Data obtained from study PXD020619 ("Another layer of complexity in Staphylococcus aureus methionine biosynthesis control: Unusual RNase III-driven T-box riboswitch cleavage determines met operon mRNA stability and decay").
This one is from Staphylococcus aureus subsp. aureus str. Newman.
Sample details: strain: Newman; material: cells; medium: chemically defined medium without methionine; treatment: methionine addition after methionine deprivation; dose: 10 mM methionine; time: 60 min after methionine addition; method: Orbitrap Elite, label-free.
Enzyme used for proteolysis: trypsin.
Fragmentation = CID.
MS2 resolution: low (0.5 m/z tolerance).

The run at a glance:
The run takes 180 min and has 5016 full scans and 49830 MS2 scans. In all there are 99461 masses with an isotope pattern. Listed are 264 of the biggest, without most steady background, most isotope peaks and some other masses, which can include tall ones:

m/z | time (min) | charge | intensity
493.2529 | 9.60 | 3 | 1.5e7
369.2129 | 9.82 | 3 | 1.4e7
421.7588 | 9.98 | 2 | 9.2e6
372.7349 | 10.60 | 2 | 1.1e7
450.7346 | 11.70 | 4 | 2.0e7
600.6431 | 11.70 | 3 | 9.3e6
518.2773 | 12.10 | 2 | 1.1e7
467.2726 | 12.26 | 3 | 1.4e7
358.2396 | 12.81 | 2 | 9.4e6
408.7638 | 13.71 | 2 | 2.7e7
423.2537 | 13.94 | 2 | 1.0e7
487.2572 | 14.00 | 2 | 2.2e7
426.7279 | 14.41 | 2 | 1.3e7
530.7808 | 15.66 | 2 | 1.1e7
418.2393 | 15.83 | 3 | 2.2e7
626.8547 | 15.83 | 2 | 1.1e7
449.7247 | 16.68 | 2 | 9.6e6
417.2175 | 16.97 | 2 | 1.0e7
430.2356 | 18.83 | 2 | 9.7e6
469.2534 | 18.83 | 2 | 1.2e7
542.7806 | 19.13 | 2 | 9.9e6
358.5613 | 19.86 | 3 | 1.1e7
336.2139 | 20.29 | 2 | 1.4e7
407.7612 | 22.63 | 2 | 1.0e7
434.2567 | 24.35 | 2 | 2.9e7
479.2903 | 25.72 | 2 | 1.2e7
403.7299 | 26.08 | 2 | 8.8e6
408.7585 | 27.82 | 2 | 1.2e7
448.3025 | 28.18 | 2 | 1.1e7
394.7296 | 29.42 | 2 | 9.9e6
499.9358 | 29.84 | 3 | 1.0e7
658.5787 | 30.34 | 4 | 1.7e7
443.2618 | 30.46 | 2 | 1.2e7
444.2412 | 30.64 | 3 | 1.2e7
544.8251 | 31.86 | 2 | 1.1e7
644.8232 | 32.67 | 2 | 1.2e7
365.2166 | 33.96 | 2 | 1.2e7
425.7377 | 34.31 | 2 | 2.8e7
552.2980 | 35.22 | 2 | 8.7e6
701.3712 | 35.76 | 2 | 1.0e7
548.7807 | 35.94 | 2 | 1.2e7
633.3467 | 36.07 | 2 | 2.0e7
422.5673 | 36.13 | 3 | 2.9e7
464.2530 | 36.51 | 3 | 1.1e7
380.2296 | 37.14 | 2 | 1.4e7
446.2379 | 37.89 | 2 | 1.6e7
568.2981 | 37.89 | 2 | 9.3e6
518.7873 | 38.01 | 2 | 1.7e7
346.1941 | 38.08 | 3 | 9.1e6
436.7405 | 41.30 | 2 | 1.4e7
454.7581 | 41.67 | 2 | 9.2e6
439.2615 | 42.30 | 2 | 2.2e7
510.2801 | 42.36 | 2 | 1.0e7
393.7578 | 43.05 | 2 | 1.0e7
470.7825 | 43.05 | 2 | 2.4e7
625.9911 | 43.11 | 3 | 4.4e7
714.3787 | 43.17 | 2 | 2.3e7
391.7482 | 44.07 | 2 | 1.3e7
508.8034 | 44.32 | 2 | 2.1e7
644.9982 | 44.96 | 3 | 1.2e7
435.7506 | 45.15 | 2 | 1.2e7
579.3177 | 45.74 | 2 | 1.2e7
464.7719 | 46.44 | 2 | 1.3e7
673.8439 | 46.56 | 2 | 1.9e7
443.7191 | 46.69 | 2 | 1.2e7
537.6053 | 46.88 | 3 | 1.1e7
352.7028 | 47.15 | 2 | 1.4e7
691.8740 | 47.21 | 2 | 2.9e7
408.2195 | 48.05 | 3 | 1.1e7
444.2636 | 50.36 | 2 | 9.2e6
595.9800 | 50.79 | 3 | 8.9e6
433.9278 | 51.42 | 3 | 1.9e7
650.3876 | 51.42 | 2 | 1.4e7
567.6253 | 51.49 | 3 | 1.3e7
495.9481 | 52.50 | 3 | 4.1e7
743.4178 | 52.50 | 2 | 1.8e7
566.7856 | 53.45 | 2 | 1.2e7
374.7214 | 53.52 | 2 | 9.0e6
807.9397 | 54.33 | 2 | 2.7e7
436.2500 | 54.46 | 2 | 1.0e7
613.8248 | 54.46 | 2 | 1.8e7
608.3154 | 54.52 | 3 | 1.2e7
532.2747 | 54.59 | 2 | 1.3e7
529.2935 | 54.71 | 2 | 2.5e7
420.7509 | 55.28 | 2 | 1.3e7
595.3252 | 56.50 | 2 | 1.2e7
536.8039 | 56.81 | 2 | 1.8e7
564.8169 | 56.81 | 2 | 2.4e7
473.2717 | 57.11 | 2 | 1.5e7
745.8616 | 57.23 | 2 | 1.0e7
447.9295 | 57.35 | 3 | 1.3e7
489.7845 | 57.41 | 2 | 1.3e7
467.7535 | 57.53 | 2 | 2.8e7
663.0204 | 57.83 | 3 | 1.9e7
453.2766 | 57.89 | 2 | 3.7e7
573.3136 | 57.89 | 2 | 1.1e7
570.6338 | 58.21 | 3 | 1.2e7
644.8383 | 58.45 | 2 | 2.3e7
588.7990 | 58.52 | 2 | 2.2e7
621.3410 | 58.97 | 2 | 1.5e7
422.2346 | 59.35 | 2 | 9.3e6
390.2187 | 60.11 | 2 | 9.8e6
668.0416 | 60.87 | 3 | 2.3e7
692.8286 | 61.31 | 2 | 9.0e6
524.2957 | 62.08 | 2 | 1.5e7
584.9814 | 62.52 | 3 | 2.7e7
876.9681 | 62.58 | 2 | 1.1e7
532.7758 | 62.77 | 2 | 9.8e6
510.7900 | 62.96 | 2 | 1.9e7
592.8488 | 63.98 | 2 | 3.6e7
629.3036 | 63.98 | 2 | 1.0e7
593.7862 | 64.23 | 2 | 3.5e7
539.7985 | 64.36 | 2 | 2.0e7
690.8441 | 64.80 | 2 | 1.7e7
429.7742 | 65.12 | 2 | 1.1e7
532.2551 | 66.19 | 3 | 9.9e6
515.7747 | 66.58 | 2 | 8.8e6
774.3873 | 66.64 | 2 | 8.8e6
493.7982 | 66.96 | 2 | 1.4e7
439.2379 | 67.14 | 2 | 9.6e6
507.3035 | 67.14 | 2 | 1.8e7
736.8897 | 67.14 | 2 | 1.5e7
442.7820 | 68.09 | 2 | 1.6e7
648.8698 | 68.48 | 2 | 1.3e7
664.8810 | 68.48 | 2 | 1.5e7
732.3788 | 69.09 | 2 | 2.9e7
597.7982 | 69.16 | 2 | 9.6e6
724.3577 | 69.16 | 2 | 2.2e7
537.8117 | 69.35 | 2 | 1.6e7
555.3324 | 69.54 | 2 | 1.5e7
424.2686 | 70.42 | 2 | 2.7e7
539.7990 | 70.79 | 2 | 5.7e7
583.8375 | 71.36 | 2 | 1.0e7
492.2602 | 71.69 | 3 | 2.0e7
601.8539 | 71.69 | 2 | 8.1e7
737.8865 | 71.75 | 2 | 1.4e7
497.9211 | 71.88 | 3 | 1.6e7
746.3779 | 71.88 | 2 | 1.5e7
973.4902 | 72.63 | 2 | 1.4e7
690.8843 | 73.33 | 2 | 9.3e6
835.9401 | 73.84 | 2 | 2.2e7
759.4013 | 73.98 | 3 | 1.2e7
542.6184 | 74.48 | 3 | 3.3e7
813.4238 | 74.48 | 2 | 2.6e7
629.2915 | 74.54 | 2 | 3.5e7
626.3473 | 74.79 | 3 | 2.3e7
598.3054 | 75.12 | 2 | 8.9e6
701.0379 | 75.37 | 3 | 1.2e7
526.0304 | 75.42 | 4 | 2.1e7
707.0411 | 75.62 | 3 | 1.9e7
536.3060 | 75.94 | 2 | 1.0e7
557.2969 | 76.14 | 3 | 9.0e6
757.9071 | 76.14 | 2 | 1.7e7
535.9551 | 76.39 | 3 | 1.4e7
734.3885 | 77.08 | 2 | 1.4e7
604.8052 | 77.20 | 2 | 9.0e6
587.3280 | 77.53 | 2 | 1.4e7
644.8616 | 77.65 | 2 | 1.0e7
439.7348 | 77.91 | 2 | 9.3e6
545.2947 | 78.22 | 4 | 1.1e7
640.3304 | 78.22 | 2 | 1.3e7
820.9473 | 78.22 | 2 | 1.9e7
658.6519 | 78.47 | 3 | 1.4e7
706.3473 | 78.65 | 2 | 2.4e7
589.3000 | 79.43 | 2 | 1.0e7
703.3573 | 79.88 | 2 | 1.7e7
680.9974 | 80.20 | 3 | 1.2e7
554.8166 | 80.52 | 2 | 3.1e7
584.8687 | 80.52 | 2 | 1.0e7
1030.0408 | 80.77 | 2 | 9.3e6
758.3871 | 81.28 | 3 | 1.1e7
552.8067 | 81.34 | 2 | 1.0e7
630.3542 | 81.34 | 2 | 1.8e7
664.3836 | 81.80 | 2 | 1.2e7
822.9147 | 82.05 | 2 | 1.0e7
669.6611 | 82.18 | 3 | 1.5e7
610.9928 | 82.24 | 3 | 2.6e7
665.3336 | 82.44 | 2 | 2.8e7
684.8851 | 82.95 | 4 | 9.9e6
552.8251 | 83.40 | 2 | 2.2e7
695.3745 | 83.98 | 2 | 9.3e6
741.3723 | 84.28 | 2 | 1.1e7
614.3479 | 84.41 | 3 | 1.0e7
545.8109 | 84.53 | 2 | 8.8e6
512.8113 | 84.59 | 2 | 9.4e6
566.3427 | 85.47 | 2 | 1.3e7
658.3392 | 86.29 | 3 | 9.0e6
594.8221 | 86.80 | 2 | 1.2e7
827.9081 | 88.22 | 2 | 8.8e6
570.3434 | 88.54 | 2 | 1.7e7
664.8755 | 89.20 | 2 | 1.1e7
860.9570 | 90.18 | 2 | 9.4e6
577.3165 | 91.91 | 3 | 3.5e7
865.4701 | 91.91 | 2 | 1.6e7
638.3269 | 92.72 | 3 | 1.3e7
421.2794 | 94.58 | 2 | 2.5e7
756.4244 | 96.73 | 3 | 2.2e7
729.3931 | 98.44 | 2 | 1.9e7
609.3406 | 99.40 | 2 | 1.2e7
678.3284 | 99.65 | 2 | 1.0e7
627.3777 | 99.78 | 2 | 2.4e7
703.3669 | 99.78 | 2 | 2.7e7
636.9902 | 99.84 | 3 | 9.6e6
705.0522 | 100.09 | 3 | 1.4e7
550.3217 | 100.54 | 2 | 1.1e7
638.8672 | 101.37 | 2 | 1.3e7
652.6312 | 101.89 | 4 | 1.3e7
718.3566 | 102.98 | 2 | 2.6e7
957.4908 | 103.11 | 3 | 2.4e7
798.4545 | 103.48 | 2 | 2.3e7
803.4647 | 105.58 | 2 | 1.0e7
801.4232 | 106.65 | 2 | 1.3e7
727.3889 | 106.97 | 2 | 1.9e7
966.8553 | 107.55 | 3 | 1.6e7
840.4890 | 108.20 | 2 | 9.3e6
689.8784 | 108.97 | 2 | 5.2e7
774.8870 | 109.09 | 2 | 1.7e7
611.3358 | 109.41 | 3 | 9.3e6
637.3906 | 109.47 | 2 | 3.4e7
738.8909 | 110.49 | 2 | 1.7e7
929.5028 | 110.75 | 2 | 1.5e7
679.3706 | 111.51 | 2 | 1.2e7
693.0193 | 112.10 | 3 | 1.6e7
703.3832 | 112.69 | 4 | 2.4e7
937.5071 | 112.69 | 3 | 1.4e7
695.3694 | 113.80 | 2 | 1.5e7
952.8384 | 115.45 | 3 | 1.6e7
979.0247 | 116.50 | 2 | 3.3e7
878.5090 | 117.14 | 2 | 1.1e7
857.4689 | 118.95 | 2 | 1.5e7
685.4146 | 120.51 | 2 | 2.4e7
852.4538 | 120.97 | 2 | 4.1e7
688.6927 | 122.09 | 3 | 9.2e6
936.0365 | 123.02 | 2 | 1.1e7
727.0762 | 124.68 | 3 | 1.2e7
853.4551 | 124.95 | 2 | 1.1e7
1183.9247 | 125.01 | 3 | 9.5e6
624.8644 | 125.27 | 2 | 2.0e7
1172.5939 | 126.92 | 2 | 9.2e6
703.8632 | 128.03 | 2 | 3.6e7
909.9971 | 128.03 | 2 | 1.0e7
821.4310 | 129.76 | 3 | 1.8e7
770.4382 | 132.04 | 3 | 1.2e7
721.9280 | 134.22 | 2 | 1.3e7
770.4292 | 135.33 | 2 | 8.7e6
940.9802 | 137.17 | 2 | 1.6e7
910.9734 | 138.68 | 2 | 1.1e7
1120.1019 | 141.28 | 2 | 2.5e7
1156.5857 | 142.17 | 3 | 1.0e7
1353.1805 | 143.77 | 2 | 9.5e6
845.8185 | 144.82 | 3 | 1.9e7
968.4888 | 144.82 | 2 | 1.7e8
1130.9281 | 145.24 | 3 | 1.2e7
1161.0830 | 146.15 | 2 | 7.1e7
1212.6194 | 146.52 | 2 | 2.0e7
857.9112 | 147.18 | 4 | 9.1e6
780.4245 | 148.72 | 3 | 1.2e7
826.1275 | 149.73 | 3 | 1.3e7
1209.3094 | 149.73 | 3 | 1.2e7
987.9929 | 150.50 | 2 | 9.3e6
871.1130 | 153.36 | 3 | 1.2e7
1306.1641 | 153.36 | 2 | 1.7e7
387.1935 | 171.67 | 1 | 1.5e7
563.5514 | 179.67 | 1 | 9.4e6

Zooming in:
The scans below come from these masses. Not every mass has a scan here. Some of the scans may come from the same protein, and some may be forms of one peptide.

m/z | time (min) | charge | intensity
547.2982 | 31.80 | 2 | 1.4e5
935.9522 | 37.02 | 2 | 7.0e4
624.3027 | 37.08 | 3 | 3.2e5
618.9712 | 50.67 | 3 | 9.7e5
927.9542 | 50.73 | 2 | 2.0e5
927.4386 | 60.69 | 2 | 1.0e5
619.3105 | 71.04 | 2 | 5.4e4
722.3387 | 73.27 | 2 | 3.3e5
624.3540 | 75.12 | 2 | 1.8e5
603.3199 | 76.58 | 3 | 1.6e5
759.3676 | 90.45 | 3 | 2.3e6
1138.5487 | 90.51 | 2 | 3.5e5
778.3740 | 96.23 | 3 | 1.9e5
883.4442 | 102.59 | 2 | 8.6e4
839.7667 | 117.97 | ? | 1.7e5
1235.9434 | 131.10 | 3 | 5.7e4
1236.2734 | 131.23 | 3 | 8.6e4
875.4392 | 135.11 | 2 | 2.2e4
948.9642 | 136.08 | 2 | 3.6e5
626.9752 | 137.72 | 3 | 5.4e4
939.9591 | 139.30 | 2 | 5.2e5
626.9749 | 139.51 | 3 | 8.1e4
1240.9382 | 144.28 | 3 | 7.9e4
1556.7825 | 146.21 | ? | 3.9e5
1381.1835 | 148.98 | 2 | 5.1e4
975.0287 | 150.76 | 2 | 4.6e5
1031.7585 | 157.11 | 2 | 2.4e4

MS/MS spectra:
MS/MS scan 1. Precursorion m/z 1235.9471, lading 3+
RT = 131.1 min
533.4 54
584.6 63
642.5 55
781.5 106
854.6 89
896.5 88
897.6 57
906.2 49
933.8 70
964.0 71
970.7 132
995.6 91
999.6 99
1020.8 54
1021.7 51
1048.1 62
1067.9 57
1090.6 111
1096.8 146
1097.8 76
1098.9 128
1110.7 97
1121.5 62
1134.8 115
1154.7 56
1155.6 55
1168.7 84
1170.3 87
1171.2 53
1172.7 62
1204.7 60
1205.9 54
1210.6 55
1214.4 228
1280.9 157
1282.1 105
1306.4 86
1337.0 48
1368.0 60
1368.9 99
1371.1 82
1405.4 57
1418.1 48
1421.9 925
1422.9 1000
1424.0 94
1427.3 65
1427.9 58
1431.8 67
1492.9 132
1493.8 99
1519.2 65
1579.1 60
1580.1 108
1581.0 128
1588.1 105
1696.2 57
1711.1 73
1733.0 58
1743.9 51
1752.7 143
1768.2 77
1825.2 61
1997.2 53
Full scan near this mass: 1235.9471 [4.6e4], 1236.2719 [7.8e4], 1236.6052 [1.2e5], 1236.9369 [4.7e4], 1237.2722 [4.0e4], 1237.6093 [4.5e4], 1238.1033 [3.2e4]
Identified fragments: {"y5": 533.4, "y7": 781.5, "y8": 896.5, "y9": 995.6, "y10": 1110.7, "y13": 1421.9, "y14": 1492.9, "y15": 1580.1, "y19": 1997.2, "y23^2+": 1170.3, "b6": 642.5, "b8": 854.6, "b10": 1096.8, "b11^2+": 584.6, "b12": 1280.9, "b13": 1368.0, "y24-H2O^2+": 1204.7, "b22-H2O^2+": 1098.9, "y8 M+1": 897.6, "b10 M+1": 1097.8, "y13 M+1": 1422.9, "y14 M+1": 1493.8, "y15 M+1": 1581.0}
What it could be:
1) NVKDNAIVLEAISGADVNDSTSAPVDDVDFTSEIGK 0.90
From: Glutamyl-tRNA(Gln) amidotransferase subunit A (gatA, A6QIC8)

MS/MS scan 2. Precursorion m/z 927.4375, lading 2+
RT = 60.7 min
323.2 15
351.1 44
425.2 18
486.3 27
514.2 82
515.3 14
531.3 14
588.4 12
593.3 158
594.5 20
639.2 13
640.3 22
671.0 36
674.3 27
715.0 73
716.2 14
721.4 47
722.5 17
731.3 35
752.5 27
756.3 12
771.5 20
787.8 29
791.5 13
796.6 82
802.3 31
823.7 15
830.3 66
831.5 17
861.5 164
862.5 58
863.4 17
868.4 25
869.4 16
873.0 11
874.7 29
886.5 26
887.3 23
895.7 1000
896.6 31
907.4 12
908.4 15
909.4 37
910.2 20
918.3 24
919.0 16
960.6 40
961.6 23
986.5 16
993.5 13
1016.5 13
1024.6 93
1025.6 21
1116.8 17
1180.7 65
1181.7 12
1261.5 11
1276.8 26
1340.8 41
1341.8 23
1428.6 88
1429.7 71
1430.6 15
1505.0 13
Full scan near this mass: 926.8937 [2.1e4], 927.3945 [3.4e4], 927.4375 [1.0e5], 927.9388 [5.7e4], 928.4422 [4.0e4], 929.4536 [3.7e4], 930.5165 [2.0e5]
Identified fragments: {"y5": 593.3, "y6": 721.4, "y7": 868.4, "y9": 1024.6, "y11": 1180.7, "y13^2+": 752.5, "y14^2+": 787.8, "b4": 351.1, "b5": 514.2, "b6": 674.3, "b7": 731.3, "b8": 830.3, "b10": 986.5, "a5": 486.3, "a8": 802.3, "b5 M+1": 515.3, "y5 M+1": 594.5, "y6 M+1": 722.5, "b8 M+1": 831.5, "y7 M+1": 869.4, "y9 M+1": 1025.6, "y11 M+1": 1181.7}
What it could be:
1) [Gln->pyro-Glu]-QPAAYC[Carbamidomethyl]GVVGM[Oxidation]KPTYGR 0.99
From: Glutamyl-tRNA(Gln) amidotransferase subunit A (gatA, A6QIC8)

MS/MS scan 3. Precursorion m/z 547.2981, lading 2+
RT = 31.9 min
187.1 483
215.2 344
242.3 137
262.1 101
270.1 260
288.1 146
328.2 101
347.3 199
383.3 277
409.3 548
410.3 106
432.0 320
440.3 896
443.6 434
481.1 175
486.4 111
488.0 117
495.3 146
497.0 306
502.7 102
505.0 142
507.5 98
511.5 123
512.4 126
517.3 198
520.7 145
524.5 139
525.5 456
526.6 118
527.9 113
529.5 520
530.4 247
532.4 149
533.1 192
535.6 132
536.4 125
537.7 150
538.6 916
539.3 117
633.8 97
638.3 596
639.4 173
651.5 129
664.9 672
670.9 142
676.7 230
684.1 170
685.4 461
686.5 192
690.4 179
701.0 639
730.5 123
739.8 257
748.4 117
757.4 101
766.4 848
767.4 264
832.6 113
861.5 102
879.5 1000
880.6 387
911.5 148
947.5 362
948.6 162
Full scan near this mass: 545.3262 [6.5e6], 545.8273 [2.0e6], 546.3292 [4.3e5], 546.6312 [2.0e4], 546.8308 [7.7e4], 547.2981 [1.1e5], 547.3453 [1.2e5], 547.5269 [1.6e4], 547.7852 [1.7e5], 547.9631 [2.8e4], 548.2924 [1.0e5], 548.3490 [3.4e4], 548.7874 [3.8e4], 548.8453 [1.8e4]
Identified fragments: {"y2": 262.1, "y3": 409.3, "y5": 638.3, "y6": 766.4, "y7": 879.5, "y7^2+": 440.3, "y8^2+": 497.0, "b2": 215.2, "b3": 328.2, "b6": 685.4, "b7": 832.6, "b8": 947.5, "y6-H2O": 748.4, "y7-H2O": 861.5, "a2": 187.1, "parent-H2O^2+": 538.6, "y3 M+1": 410.3, "y5 M+1": 639.4, "b6 M+1": 686.5, "y6 M+1": 767.4, "y7 M+1": 880.6, "b8 M+1": 948.6}
What it could be:
1) TLIKNDFDK 0.99
From: Glutamyl-tRNA(Gln) amidotransferase subunit A (gatA, A6QIC8)

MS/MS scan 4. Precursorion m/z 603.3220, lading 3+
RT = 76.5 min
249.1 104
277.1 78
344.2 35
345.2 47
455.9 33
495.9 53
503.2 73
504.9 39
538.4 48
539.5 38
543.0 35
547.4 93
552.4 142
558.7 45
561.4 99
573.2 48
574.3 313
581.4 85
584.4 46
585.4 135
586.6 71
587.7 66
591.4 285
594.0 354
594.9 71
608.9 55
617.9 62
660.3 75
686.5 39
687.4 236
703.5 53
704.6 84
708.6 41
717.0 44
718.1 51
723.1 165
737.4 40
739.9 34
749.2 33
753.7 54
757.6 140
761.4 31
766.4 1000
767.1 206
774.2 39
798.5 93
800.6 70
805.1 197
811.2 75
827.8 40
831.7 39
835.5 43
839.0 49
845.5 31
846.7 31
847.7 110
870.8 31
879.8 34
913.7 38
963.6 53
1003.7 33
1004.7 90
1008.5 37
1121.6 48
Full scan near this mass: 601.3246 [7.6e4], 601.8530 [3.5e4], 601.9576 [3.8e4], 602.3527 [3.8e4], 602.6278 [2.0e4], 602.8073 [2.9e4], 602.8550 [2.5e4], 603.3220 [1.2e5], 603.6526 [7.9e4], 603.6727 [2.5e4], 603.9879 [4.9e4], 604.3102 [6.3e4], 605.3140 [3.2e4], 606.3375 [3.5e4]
Identified fragments: {"y4": 503.2, "y5": 574.3, "y6": 687.4, "y7": 800.6, "y13^2+": 723.1, "y14^2+": 766.4, "y15^2+": 847.7, "b2": 277.1, "b9": 1008.5, "b9^2+": 504.9, "b10": 1121.6, "b10^2+": 561.4, "b11^2+": 617.9, "b13^2+": 718.1, "y14-H2O^2+": 757.6, "b10-H2O^2+": 552.4, "a2": 249.1}
What it could be:
1) LYSTDKGDQLIAELNK 0.99
From: Uncharacterized protein (NWMN_2527, A0A0H3KAN0)

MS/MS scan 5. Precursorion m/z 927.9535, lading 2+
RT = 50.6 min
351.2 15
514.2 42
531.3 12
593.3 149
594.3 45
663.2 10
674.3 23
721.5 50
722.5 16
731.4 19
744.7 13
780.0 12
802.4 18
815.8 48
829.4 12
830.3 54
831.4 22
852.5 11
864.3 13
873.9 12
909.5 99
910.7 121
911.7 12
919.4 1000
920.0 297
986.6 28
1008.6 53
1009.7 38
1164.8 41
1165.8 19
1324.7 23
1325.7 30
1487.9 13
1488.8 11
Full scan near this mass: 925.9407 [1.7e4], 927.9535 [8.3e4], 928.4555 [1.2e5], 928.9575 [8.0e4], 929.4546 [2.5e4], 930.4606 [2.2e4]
Identified fragments: {"y5": 593.3, "y6": 721.5, "y7": 852.5, "y8": 909.5, "y9": 1008.6, "y11": 1164.8, "y12": 1324.7, "y15^2+": 815.8, "b5": 531.3, "b4-NH3": 351.2, "b5-NH3": 514.2, "b6-NH3": 674.3, "b7-NH3": 731.4, "b8-H2O": 829.4, "b8-NH3": 830.3, "b10-NH3": 986.6, "parent-H2O^2+": 919.4, "y5 M+1": 594.3, "y6 M+1": 722.5, "b8-NH3 M+1": 831.4, "y9 M+1": 1009.7, "y11 M+1": 1165.8}
What it could be:
1) QPAAYC[Carbamidomethyl]GVVGMKPTYGR 0.99
From: Glutamyl-tRNA(Gln) amidotransferase subunit A (gatA, A6QIC8)

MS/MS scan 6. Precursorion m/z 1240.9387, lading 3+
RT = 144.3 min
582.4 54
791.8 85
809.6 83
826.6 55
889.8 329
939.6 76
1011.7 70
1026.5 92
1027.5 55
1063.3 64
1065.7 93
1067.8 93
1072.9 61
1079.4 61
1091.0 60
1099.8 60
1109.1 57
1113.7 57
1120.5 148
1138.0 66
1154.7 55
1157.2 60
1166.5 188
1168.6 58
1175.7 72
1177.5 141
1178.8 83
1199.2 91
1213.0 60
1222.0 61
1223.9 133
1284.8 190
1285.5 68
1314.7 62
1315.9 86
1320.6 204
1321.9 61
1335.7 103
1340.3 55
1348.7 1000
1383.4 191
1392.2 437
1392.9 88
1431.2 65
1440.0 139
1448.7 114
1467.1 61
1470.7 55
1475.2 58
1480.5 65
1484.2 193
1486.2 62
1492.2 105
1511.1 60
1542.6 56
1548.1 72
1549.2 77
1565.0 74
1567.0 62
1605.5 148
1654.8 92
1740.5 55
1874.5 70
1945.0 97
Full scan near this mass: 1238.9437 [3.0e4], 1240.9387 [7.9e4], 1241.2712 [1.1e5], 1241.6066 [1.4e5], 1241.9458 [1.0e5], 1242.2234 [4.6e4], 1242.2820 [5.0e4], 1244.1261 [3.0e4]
Identified fragments: {"y14^2+": 791.8, "y22^2+": 1177.5, "y29^2+": 1484.2, "y32^2+": 1654.8, "b8": 826.6, "b9": 939.6, "b10": 1026.5, "b12": 1154.7, "b11-H2O": 1065.7, "y16^2+ or y8": 889.8, "y21^2+ or y10-NH3": 1120.5, "b10 M+1": 1027.5}
What it could be:
1) DNAIVLEAISGADVNDSTSAPVDDVDFTSEIGKDIK 0.90
From: Glutamyl-tRNA(Gln) amidotransferase subunit A (gatA, A6QIC8)

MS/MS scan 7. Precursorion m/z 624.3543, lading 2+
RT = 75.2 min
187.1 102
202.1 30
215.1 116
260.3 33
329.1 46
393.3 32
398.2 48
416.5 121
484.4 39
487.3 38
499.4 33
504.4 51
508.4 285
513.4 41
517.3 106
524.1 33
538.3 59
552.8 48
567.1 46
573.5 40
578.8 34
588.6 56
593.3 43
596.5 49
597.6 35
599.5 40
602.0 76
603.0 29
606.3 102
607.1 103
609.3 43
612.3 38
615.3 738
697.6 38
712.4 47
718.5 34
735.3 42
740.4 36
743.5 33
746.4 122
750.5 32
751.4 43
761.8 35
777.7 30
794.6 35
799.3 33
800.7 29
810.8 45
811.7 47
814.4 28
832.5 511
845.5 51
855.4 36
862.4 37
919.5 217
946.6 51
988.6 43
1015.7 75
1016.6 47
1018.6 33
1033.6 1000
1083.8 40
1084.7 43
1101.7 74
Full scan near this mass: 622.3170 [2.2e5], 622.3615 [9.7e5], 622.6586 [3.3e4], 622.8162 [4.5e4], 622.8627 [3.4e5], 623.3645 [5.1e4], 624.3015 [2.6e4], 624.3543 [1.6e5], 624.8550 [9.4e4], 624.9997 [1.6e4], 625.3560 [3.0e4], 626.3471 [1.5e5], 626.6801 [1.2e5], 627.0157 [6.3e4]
Identified fragments: {"y2": 260.3, "y4": 487.3, "y7": 832.5, "y8": 919.5, "y9": 1033.6, "y9^2+": 517.3, "b2": 215.1, "b3": 329.1, "b5": 513.4, "b9": 988.6, "b10": 1101.7, "y6-NH3": 718.5, "y9-H2O": 1015.7, "y9-H2O^2+": 508.4, "b4-H2O": 398.2, "a2": 187.1, "parent-H2O^2+": 615.3}
What it could be:
1) TINSPTFNIIK 0.99
From: tRNA threonylcarbamoyladenosine biosynthesis protein TsaE (NWMN_1959, A0A0H3K9J5)

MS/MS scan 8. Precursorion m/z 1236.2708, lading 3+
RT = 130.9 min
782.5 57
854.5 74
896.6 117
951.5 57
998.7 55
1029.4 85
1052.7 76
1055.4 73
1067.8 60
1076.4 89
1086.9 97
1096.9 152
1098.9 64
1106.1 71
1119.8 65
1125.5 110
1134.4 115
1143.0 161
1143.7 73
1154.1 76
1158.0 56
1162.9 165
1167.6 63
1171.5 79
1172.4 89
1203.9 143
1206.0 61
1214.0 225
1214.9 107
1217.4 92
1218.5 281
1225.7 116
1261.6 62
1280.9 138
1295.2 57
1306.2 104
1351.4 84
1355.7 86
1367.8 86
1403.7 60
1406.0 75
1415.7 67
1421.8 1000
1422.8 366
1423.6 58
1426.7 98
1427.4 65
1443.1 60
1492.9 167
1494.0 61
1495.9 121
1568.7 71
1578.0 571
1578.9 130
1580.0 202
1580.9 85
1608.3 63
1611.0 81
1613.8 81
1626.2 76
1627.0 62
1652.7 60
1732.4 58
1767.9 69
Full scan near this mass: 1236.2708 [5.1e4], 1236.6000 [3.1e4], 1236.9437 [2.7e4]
Identified fragments: {"y8": 896.6, "y11": 1225.7, "y13": 1421.8, "y14": 1492.9, "y15": 1580.0, "y17": 1767.9, "y21^2+": 1106.1, "y24^2+": 1214.0, "y28^2+": 1426.7, "b8": 854.5, "b10": 1096.9, "b11": 1167.6, "b12": 1280.9, "b13": 1367.8, "b15": 1495.9, "b16": 1611.0, "b28^2+": 1406.0, "y13-H2O": 1403.7, "b23-H2O^2+": 1134.4, "y13 M+1": 1422.8, "y14 M+1": 1494.0, "y15 M+1": 1580.9}
What it could be:
1) NVKDNAIVLEAISGADVNDSTSAPVDDVDFTSEIGK with an M+1 precursor 0.75
2) NVKDNAIVLEAISGADVN[Deamidated]DSTSAPVDDVDFTSEIGK 0.10
A deamidated peptide is hard to tell from a heavier isotope of the unmodified one.
From: Glutamyl-tRNA(Gln) amidotransferase subunit A (gatA, A6QIC8)

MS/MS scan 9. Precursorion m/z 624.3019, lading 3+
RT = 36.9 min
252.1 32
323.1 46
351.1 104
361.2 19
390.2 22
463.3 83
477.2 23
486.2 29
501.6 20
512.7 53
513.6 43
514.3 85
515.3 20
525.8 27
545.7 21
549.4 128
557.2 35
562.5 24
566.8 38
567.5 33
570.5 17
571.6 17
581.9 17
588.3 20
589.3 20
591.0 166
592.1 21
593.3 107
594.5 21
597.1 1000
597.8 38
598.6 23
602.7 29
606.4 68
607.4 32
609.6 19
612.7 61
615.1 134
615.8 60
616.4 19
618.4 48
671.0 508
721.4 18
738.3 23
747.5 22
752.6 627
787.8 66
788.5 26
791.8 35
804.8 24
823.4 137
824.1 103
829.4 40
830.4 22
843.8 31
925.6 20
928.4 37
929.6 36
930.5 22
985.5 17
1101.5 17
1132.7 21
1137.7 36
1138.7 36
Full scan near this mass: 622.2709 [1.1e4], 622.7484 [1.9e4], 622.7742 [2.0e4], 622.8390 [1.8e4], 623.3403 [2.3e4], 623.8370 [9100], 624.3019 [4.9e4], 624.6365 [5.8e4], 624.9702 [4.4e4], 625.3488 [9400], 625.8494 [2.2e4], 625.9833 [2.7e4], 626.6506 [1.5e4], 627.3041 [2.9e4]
Relative to scan 5, the neutral mass is about 15.99 Da heavier. The peaks in common include scan 5's y5 and y6. Moved by the same mass, divided by the ion's charge: scan 5's y8 to 925.6, y15^2+ to 823.4.
Identified fragments: {"y5": 593.3, "y6": 721.4, "y8": 925.6, "y8^2+": 463.3, "y9^2+": 512.7, "y10^2+": 562.5, "y11^2+": 591.0, "y12^2+": 671.0, "y13^2+": 752.6, "y14^2+": 787.8, "y15^2+": 823.4, "y15^3+": 549.4, "b4-NH3": 351.1, "b5-NH3": 514.3, "b8-H2O": 829.4, "b9-H2O": 928.4, "b5-NH3 M+1": 515.3}
What it could be:
1) QPAAYC[Carbamidomethyl]GVVGM[Oxidation]KPTYGR 0.99
From: Glutamyl-tRNA(Gln) amidotransferase subunit A (gatA, A6QIC8)

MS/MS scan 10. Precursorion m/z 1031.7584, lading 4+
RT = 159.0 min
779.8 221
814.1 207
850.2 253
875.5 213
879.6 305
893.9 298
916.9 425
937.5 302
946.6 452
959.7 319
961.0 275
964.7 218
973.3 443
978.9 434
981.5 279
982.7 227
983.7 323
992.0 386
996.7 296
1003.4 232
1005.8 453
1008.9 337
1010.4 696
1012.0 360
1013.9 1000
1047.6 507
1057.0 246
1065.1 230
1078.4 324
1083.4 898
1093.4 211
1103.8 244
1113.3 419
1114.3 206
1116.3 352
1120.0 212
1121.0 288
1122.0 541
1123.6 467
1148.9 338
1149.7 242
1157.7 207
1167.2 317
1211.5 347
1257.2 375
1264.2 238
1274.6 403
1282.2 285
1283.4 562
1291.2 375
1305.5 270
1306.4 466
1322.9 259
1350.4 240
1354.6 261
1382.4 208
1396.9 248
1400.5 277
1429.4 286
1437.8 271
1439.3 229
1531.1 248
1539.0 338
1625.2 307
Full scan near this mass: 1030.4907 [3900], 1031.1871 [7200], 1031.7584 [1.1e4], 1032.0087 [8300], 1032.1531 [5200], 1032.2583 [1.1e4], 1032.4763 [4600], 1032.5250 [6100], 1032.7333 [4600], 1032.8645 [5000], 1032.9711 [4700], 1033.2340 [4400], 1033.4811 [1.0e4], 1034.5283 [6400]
Identified fragments: -
What it could be: no reliable match

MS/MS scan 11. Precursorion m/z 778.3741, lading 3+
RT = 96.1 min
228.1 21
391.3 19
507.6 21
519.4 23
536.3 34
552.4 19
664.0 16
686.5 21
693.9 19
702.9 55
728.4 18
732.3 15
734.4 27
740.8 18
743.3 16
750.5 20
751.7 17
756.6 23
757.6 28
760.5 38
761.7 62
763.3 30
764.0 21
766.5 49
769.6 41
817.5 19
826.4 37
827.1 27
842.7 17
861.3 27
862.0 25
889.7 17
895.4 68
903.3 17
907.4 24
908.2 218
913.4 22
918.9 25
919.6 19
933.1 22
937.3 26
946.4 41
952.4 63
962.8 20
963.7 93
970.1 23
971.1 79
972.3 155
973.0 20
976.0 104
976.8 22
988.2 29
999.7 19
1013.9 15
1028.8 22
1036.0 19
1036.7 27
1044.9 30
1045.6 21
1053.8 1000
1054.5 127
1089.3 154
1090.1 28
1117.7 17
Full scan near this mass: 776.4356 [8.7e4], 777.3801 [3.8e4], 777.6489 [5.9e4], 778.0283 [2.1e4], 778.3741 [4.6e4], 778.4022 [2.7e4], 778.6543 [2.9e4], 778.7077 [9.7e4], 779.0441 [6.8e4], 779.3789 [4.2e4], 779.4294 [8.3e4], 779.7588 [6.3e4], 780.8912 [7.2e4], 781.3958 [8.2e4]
Identified fragments: {"y6": 766.5, "y13^2+": 826.4, "y14^2+": 908.2, "y15^2+": 972.3, "y16^2+": 1053.8, "y17^2+": 1089.3, "b2": 228.1, "b4": 519.4, "b7-NH3": 895.4}
What it could be:
1) [Carbamidomethyl]-VAYQYETQYNLHDVYEKL 0.65
2) other 0.35
From: Glutamyl-tRNA(Gln) amidotransferase subunit A (gatA, A6QIC8), if the peptide is right

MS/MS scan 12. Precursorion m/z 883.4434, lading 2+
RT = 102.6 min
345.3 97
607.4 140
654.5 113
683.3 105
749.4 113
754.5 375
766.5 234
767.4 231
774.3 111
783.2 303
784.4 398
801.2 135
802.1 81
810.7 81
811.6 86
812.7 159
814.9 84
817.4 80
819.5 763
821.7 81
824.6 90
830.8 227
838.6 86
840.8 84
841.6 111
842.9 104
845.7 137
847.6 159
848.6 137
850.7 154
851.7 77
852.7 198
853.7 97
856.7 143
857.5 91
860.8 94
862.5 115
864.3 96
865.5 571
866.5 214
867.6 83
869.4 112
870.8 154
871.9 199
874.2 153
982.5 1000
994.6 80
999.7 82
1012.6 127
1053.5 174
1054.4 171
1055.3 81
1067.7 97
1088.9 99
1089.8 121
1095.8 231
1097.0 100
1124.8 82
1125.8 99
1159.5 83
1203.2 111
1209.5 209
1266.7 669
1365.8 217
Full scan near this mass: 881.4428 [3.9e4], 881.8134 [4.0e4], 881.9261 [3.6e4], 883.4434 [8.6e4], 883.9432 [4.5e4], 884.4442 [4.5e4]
Identified fragments: {"y3": 345.3, "y5": 607.4, "y6": 754.5, "y8": 982.5, "y10": 1209.5, "y11": 1266.7, "y12": 1365.8, "y14^2+": 783.2, "b8": 784.4, "b10": 1012.6, "b11": 1159.5, "b7-NH3": 654.5, "b8-H2O": 766.5, "b10-H2O": 994.6, "y7-H2O or b9-H2O": 865.5}
What it could be:
1) TVAEVGNIVEFM[Oxidation]DGLR 0.99
From: Uncharacterized protein (NWMN_0898, A0A0H3K791)

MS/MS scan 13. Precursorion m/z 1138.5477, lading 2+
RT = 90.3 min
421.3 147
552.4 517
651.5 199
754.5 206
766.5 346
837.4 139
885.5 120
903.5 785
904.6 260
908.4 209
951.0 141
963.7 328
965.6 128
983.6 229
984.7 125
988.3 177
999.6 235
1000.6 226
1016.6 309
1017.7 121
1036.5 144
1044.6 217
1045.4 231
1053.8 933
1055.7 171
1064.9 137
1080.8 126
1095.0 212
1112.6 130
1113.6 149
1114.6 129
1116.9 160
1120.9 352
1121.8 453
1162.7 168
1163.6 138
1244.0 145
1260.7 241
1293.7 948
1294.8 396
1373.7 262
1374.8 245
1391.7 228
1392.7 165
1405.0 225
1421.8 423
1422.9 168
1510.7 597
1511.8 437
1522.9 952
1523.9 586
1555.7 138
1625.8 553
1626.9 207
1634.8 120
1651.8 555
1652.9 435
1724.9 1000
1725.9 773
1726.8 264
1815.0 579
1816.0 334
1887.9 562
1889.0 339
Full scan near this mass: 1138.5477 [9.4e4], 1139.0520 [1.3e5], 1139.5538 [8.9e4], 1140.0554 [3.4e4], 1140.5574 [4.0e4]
Identified fragments: {"y4": 552.4, "y5": 651.5, "y6": 766.5, "y7": 903.5, "y8": 1016.6, "y10": 1293.7, "y11": 1421.8, "y12": 1522.9, "y13": 1651.8, "y14": 1815.0, "y14^2+": 908.4, "y16^2+": 1053.8, "b6": 754.5, "b8": 983.6, "b10": 1260.7, "b11": 1373.7, "b12": 1510.7, "b13": 1625.8, "b14": 1724.9, "b15": 1887.9, "y7-H2O": 885.5, "y8-NH3": 999.6, "y9-H2O": 1112.6, "y9-NH3": 1113.6, "y13-NH3": 1634.8, "y16-H2O^2+": 1044.6, "b7-H2O": 837.4, "b8-H2O": 965.6, "y7 M+1": 904.6, "b8 M+1": 984.7, "y8 M+1": 1017.7, "y9-NH3 M+1": 1114.6, "y10 M+1": 1294.8, "b11 M+1": 1374.8, "y11 M+1": 1422.9, "b12 M+1": 1511.8, "y12 M+1": 1523.9, "b13 M+1": 1626.9, "y13 M+1": 1652.9, "b14 M+1": 1725.9, "y14 M+1": 1816.0, "b15 M+1": 1889.0}
What it could be:
1) VAYQYETQYNLHDVYEKL 0.99
From: Glutamyl-tRNA(Gln) amidotransferase subunit A (gatA, A6QIC8)

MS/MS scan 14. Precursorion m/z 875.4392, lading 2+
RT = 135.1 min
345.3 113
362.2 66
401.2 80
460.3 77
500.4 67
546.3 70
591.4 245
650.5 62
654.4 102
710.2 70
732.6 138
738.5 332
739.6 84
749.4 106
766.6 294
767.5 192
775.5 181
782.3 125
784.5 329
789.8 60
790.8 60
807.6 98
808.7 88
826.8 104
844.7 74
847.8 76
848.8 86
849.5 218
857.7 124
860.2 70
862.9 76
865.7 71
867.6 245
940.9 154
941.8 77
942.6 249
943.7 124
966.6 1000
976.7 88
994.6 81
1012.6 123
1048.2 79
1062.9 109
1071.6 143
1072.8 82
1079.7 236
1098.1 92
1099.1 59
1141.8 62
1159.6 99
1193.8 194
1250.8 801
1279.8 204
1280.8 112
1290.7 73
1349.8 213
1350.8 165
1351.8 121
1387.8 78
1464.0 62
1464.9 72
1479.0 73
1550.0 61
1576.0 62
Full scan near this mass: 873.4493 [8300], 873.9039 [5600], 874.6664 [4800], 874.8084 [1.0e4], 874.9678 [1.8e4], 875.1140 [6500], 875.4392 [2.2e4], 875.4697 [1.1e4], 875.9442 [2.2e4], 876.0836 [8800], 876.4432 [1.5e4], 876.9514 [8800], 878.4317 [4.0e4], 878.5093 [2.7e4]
Compared with scan 12, this peptide measures about 16.01 Da lighter. The peaks in common include scan 12's b8, b10, b11 and y3. Moved by the same mass: scan 12's y5 to 591.4, y6 to 738.5, y8 to 966.6, y10 to 1193.8, y11 to 1250.8.
Identified fragments: {"y3": 345.3, "y4": 460.3, "y5": 591.4, "y6": 738.5, "y7": 867.6, "y8": 966.6, "y9": 1079.7, "y10": 1193.8, "y11": 1250.8, "y12": 1349.8, "y14": 1550.0, "y14^2+": 775.5, "b4": 401.2, "b5": 500.4, "b8": 784.5, "b10": 1012.6, "b11": 1159.6, "b12": 1290.7, "b15": 1576.0, "y7-H2O": 849.5, "b7-NH3": 654.4, "b9-H2O": 865.7, "b10-H2O": 994.6, "b11-H2O": 1141.8, "b13-H2O": 1387.8, "b8-H2O or y14-H2O^2+": 766.6, "y6 M+1": 739.6, "y12 M+1": 1350.8}
What it could be:
1) TVAEVGNIVEFMDGLR 0.90
From: Uncharacterized protein (NWMN_0898, A0A0H3K791)

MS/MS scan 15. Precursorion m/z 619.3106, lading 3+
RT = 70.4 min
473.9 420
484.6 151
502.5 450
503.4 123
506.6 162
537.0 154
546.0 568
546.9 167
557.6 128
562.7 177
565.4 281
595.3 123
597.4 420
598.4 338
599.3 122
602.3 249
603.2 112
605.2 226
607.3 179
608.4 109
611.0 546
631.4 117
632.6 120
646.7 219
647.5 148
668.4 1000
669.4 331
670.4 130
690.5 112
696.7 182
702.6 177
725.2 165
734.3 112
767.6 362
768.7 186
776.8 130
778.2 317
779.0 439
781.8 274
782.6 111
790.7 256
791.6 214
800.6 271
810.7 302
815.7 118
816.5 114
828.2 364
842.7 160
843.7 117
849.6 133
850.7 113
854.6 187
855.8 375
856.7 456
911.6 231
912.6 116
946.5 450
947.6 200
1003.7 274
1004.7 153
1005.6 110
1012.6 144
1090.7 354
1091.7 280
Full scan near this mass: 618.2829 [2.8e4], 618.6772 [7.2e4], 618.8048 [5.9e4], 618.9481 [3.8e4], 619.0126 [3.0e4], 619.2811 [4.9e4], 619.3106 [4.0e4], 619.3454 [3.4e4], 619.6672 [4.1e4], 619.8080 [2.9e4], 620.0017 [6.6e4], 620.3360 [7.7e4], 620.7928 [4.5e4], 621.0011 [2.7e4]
Identified fragments: -
What it could be: unidentified

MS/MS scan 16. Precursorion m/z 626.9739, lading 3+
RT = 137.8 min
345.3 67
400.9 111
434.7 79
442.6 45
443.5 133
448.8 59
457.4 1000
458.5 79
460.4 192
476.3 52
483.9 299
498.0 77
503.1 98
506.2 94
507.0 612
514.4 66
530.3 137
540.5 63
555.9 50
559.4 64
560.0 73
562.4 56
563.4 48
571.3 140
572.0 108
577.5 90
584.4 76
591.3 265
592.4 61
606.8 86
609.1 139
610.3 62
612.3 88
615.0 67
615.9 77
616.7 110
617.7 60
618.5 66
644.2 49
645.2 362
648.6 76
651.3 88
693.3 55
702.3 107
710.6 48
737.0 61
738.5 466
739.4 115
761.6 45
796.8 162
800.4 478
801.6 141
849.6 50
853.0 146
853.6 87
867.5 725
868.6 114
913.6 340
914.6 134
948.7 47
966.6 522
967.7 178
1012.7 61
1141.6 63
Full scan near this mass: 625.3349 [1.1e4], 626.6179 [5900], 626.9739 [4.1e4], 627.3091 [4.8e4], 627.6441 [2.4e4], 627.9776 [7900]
Identified fragments: {"y3": 345.3, "y4": 460.4, "y5": 591.3, "y6": 738.5, "y7": 867.5, "y8": 966.6, "y8^2+": 483.9, "y9^2+": 540.5, "b5": 530.3, "b8": 800.4, "b8^2+": 400.9, "b9": 913.6, "b9^2+": 457.4, "b10": 1012.7, "b10^2+": 507.0, "b11": 1141.6, "b11^2+": 571.3, "b12^2+": 645.2, "b13^2+": 710.6, "b15^2+": 796.8, "b16^2+": 853.0, "b11-H2O^2+": 562.4, "y5 M+1": 592.4, "y6 M+1": 739.4, "b8 M+1": 801.6, "y7 M+1": 868.6, "b9 M+1": 914.6, "y8 M+1": 967.7}
What it could be:
1) M[Oxidation]T[Dehydrated]VAEVGNIVEFMDGLR 0.45
2) M[Oxidation]TVAE[Dehydrated]VGNIVEFMDGLR 0.40
3) other 0.15
The site of the modification is ambiguous.
From: Uncharacterized protein (NWMN_0898, A0A0H3K791)

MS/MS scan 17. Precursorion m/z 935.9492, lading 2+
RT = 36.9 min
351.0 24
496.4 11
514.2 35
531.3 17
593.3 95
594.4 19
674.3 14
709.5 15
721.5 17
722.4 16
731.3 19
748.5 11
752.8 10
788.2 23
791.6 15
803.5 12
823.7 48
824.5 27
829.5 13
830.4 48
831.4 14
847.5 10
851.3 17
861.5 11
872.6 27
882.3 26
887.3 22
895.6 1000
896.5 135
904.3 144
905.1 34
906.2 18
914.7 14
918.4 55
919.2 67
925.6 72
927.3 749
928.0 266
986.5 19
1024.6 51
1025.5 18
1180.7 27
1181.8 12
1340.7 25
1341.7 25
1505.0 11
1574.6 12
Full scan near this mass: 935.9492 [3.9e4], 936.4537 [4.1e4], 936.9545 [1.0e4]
The same neutral mass as scan 9, in a different charge state and at about the same time. The peaks in common include scan 9's y5, y8, y14^2+ and y15^2+.
Identified fragments: {"y5": 593.3, "y8": 925.6, "y9": 1024.6, "y11": 1180.7, "y12": 1340.7, "y14^2+": 788.2, "y15^2+": 823.7, "b5": 531.3, "b8": 847.5, "b5-NH3": 514.2, "b6-NH3": 674.3, "b8-NH3": 830.4, "parent-H2O^2+": 927.3, "y5 M+1": 594.4, "b8-NH3 M+1": 831.4, "y9 M+1": 1025.5, "y11 M+1": 1181.8, "y12 M+1": 1341.7}
What it could be:
1) QPAAYC[Carbamidomethyl]GVVGM[Oxidation]KPTYGR 0.99
From: Glutamyl-tRNA(Gln) amidotransferase subunit A (gatA, A6QIC8)

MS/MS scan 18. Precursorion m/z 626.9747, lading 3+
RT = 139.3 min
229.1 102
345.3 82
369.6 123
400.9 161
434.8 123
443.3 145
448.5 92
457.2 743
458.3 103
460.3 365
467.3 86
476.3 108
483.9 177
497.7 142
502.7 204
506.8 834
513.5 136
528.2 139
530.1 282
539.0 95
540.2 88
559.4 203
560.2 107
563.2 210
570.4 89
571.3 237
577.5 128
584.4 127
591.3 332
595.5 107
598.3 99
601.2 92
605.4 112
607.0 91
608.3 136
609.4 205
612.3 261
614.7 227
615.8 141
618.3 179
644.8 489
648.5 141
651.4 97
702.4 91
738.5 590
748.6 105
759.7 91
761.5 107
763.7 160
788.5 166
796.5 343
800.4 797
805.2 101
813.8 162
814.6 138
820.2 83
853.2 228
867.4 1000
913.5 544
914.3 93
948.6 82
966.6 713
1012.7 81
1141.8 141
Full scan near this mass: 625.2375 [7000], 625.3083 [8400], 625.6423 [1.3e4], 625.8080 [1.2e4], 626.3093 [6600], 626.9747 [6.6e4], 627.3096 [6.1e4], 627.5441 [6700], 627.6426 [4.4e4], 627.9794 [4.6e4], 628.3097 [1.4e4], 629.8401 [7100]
Identified fragments: {"y3": 345.3, "y4": 460.3, "y5": 591.3, "y6": 738.5, "y7": 867.4, "y8": 966.6, "y8^2+": 483.9, "b8": 800.4, "b8^2+": 400.9, "b9": 913.5, "b9^2+": 457.2, "b10": 1012.7, "b10^2+": 506.8, "b11^2+": 571.3, "b12^2+": 644.8, "b15^2+": 796.5, "b16^2+": 853.2, "y4-NH3": 443.3, "b9 M+1": 914.3}
What it could be:
1) M[Oxidation]TVAE[Dehydrated]VGNIVEFMDGLR 0.50
2) M[Oxidation]T[Dehydrated]VAEVGNIVEFMDGLR 0.40
3) other 0.10
The site of the modification is ambiguous.
From: Uncharacterized protein (NWMN_0898, A0A0H3K791)

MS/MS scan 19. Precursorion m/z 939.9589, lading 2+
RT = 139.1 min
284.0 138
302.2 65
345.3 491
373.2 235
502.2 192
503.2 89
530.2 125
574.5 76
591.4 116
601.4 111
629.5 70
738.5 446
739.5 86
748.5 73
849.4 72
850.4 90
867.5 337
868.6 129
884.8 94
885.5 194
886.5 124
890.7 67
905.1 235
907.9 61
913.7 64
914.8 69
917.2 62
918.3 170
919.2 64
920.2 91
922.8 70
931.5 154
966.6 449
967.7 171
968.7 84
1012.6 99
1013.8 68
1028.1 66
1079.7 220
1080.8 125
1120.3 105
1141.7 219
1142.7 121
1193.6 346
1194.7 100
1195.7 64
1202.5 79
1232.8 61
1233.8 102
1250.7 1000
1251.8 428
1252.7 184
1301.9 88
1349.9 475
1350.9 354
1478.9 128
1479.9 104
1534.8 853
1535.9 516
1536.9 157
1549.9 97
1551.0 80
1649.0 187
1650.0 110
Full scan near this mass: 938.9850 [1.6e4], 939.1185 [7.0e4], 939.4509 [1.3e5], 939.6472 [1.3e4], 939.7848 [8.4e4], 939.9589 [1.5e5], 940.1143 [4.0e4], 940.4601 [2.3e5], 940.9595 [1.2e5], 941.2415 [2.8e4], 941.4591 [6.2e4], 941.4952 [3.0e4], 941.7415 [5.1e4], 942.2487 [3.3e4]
Relative to scan 12, this peptide measures about 113.03 Da heavier. Shared peaks include that scan's y3. Shifted by that mass: that scan's y6 to 867.5 (y7 here), y12 to 1478.9 (y13 here).
Identified fragments: {"y3": 345.3, "y5": 591.4, "y6": 738.5, "y7": 867.5, "y8": 966.6, "y9": 1079.7, "y10": 1193.6, "y11": 1250.7, "y12": 1349.9, "y13": 1478.9, "y14": 1549.9, "y15": 1649.0, "b5": 530.2, "b6": 629.5, "b9": 913.7, "b10": 1012.6, "b11": 1141.7, "b14": 1534.8, "y5-NH3": 574.5, "y7-H2O": 849.4, "y7-NH3": 850.4, "y11-H2O": 1232.8, "a3": 302.2, "a4": 373.2, "a6": 601.4, "a9": 885.5, "y6 M+1": 739.5, "y7 M+1": 868.6, "y8 M+1": 967.7, "b10 M+1": 1013.8, "y9 M+1": 1080.8, "b11 M+1": 1142.7, "y10 M+1": 1194.7, "y11 M+1": 1251.8, "y12 M+1": 1350.9, "y13 M+1": 1479.9, "b14 M+1": 1535.9, "y14 M+1": 1551.0, "y15 M+1": 1650.0}
What it could be:
1) M[Oxidation]T[Dehydrated]VAEVGNIVEFMDGLR 0.85
2) other 0.15
From: Uncharacterized protein (NWMN_0898, A0A0H3K791)

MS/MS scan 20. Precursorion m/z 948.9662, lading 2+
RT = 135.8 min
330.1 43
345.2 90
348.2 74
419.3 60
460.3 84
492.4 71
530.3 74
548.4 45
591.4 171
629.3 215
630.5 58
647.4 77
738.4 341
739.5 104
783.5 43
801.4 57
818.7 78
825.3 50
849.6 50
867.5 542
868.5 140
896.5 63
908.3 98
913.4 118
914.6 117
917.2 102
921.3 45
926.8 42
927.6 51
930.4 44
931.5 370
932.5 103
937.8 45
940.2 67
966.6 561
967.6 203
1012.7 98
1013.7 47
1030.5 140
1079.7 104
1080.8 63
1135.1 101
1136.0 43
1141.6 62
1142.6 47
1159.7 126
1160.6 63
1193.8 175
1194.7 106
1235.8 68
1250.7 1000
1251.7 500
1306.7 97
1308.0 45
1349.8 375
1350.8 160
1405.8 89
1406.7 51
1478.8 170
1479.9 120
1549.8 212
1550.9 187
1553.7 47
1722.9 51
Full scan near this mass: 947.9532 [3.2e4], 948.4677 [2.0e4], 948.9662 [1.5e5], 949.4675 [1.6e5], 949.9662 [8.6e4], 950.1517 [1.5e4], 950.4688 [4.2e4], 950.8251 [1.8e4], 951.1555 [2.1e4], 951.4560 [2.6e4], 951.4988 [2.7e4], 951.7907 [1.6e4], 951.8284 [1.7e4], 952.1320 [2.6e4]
Compared with scan 19, this peptide measures about 18.01 Da heavier. The peaks in common include scan 19's y7, y8, y9, y10, y11, y12, y13 and y14. Moved by the same mass: that scan's b5 to 548.4, b6 to 647.4, b9 to 931.5, b10 to 1030.5, b11 to 1159.7.
Identified fragments: {"y3": 345.2, "y4": 460.3, "y5": 591.4, "y6": 738.4, "y7": 867.5, "y8": 966.6, "y9": 1079.7, "y10": 1193.8, "y11": 1250.7, "y12": 1349.8, "y13": 1478.8, "y14": 1549.8, "b3": 348.2, "b4": 419.3, "b5": 548.4, "b6": 647.4, "b9": 931.5, "b10": 1030.5, "b11": 1159.7, "b12": 1306.7, "b16": 1722.9, "y7-H2O": 849.6, "b3-H2O": 330.1, "b5-H2O": 530.3, "b6-H2O": 629.3, "b8-NH3": 801.4, "b9-H2O": 913.4, "b10-H2O": 1012.7, "b11-H2O": 1141.6, "parent-H2O^2+": 940.2, "b6-H2O M+1": 630.5, "y6 M+1": 739.5, "y7 M+1": 868.5, "b9 M+1": 932.5, "y8 M+1": 967.6, "y9 M+1": 1080.8, "b11 M+1": 1160.6, "y10 M+1": 1194.7, "y11 M+1": 1251.7, "y12 M+1": 1350.8, "y13 M+1": 1479.9, "y14 M+1": 1550.9}
What it could be:
1) M[Oxidation]TVAEVGNIVEFMDGLR 0.99
From: Uncharacterized protein (NWMN_0898, A0A0H3K791)

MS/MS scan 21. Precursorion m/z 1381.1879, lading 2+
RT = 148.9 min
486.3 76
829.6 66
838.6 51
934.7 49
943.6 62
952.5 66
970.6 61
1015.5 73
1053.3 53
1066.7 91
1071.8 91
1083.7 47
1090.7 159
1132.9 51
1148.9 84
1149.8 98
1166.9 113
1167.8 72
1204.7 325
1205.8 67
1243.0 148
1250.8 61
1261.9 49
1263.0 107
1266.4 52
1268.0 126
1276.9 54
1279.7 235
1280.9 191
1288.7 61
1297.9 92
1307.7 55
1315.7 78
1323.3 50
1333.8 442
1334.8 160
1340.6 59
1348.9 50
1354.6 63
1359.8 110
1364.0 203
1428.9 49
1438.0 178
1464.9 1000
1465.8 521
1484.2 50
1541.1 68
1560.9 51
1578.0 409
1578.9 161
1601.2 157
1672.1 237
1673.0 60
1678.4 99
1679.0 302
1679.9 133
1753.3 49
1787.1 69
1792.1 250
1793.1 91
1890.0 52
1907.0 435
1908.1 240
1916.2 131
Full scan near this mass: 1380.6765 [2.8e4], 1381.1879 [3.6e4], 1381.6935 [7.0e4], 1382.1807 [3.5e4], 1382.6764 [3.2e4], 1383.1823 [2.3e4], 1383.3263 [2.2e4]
Identified fragments: {"y7": 829.6, "y8": 943.6, "y9": 1090.7, "y10": 1204.7, "y11": 1333.8, "y12": 1464.9, "y13": 1578.0, "y14": 1679.0, "y15": 1792.1, "y16": 1907.0, "y22^2+": 1268.0, "b9": 970.6, "b10": 1083.7, "b12": 1297.9, "b13": 1428.9, "b15": 1672.1, "y13-NH3": 1560.9, "y16-NH3": 1890.0, "b8-NH3": 838.6, "b9-H2O": 952.5, "b10-NH3": 1066.7, "b11-H2O": 1166.9, "b14-NH3": 1541.1, "b17-NH3": 1916.2, "y10 M+1": 1205.8, "y11 M+1": 1334.8, "y12 M+1": 1465.8, "y13 M+1": 1578.9, "b15 M+1": 1673.0, "y14 M+1": 1679.9, "y15 M+1": 1793.1, "y16 M+1": 1908.1}
What it could be:
1) INDNSVIVDLTIMENFNDLDLPEK 0.99
From: Uncharacterized protein (NWMN_0898, A0A0H3K791)

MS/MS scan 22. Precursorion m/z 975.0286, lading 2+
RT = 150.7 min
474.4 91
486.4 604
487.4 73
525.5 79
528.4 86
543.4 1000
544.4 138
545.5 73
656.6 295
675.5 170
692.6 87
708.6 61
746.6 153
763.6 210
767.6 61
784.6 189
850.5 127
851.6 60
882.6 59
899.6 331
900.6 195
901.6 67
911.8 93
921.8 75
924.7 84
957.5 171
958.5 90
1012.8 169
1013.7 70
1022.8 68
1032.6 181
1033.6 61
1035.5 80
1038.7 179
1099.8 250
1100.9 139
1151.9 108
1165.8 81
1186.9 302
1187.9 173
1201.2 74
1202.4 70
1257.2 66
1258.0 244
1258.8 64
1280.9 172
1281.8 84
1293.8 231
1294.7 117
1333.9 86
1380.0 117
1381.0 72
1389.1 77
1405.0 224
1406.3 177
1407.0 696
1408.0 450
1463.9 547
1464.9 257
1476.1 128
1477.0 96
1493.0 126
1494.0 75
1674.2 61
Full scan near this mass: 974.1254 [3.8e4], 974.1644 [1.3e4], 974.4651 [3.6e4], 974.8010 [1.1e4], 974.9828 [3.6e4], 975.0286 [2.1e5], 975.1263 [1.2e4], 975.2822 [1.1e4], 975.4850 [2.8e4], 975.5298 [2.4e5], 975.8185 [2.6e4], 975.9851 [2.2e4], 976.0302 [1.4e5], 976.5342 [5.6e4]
Identified fragments: {"y4": 486.4, "y5": 543.4, "y6": 656.6, "y7": 784.6, "y8": 899.6, "y9": 1012.8, "y10": 1099.8, "y11": 1186.9, "y12": 1258.0, "y13": 1405.0, "y14": 1476.1, "b4": 474.4, "b6": 692.6, "b7": 763.6, "b8": 850.5, "b11": 1165.8, "b12": 1293.8, "b13": 1407.0, "b14": 1463.9, "b16": 1674.2, "y5-H2O": 525.5, "y7-NH3": 767.6, "y8-NH3": 882.6, "b10-H2O": 1032.6, "a10": 1022.8, "y4 M+1": 487.4, "y5 M+1": 544.4, "b8 M+1": 851.6, "y8 M+1": 900.6, "y9 M+1": 1013.7, "b10-H2O M+1": 1033.6, "y10 M+1": 1100.9, "y11 M+1": 1187.9, "y12 M+1": 1258.8, "b12 M+1": 1294.7, "b13 M+1": 1408.0, "b14 M+1": 1464.9, "y14 M+1": 1477.0}
What it could be:
1) [Carbamidomethyl]-FGLVAFASSLDQIGPLTR 0.70
2) other 0.30
From: Glutamyl-tRNA(Gln) amidotransferase subunit A (gatA, A6QIC8), if the peptide is right

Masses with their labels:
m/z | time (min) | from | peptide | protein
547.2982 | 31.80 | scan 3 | TLIKNDFDK | gatA
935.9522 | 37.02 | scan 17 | QPAAYC[Carbamidomethyl]GVVGM[Oxidation]KPTYGR | gatA
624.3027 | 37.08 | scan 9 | QPAAYC[Carbamidomethyl]GVVGM[Oxidation]KPTYGR | gatA
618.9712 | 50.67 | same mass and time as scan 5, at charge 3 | QPAAYC[Carbamidomethyl]GVVGMKPTYGR | gatA
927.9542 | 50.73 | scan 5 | QPAAYC[Carbamidomethyl]GVVGMKPTYGR | gatA
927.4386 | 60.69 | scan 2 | [Gln->pyro-Glu]-QPAAYC[Carbamidomethyl]GVVGM[Oxidation]KPTYGR | gatA
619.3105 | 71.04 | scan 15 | unassigned | -
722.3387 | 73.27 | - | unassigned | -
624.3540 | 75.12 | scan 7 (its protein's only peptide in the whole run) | TINSPTFNIIK | tRNA threonylcarbamoyladenosine biosynthesis protein TsaE (A0A0H3K9J5) (rests on one peptide)
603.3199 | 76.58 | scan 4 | LYSTDKGDQLIAELNK | Uncharacterized protein (A0A0H3KAN0)
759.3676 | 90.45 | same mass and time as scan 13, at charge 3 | VAYQYETQYNLHDVYEKL | gatA
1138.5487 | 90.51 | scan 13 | VAYQYETQYNLHDVYEKL | gatA
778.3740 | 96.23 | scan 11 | [Carbamidomethyl]-VAYQYETQYNLHDVYEKL (uncertain) | gatA, if the peptide is right
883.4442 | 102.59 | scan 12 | TVAEVGNIVEFM[Oxidation]DGLR | Uncharacterized protein (A0A0H3K791)
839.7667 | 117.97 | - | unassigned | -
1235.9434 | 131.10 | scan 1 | NVKDNAIVLEAISGADVNDSTSAPVDDVDFTSEIGK | gatA
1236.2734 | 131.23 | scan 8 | NVKDNAIVLEAISGADVNDSTSAPVDDVDFTSEIGK with an M+1 precursor (uncertain) | gatA
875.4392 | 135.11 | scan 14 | TVAEVGNIVEFMDGLR | Uncharacterized protein (A0A0H3K791)
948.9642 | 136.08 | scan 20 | M[Oxidation]TVAEVGNIVEFMDGLR | Uncharacterized protein (A0A0H3K791)
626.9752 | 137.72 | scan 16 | M[Oxidation]T[Dehydrated]VAEVGNIVEFMDGLR (site uncertain) | Uncharacterized protein (A0A0H3K791)
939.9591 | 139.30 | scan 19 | M[Oxidation]T[Dehydrated]VAEVGNIVEFMDGLR | Uncharacterized protein (A0A0H3K791)
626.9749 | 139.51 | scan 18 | M[Oxidation]TVAE[Dehydrated]VGNIVEFMDGLR (site uncertain) | Uncharacterized protein (A0A0H3K791)
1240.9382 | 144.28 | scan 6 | DNAIVLEAISGADVNDSTSAPVDDVDFTSEIGKDIK | gatA
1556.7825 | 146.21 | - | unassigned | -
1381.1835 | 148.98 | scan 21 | INDNSVIVDLTIMENFNDLDLPEK | Uncharacterized protein (A0A0H3K791)
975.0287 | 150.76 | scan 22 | [Carbamidomethyl]-FGLVAFASSLDQIGPLTR (uncertain) | gatA, if the peptide is right
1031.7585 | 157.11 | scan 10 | unassigned | -

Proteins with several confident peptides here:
- Scans 1, 2, 3, 5, 6, 8, 9, 13 and 17: 5 peptides of Glutamyl-tRNA(Gln) amidotransferase subunit A (gatA, A6QIC8). These scans cover residues 181-197, 219-257, 383-391 and 468-485 of its 485 residues. Scans 11 and 22 may belong here too.
- Scans 12, 14, 16, 18, 19, 20 and 21: 3 peptides of Uncharacterized protein (NWMN_0898, A0A0H3K791). These scans cover residues 1-17 and 23-46 of its 58 residues.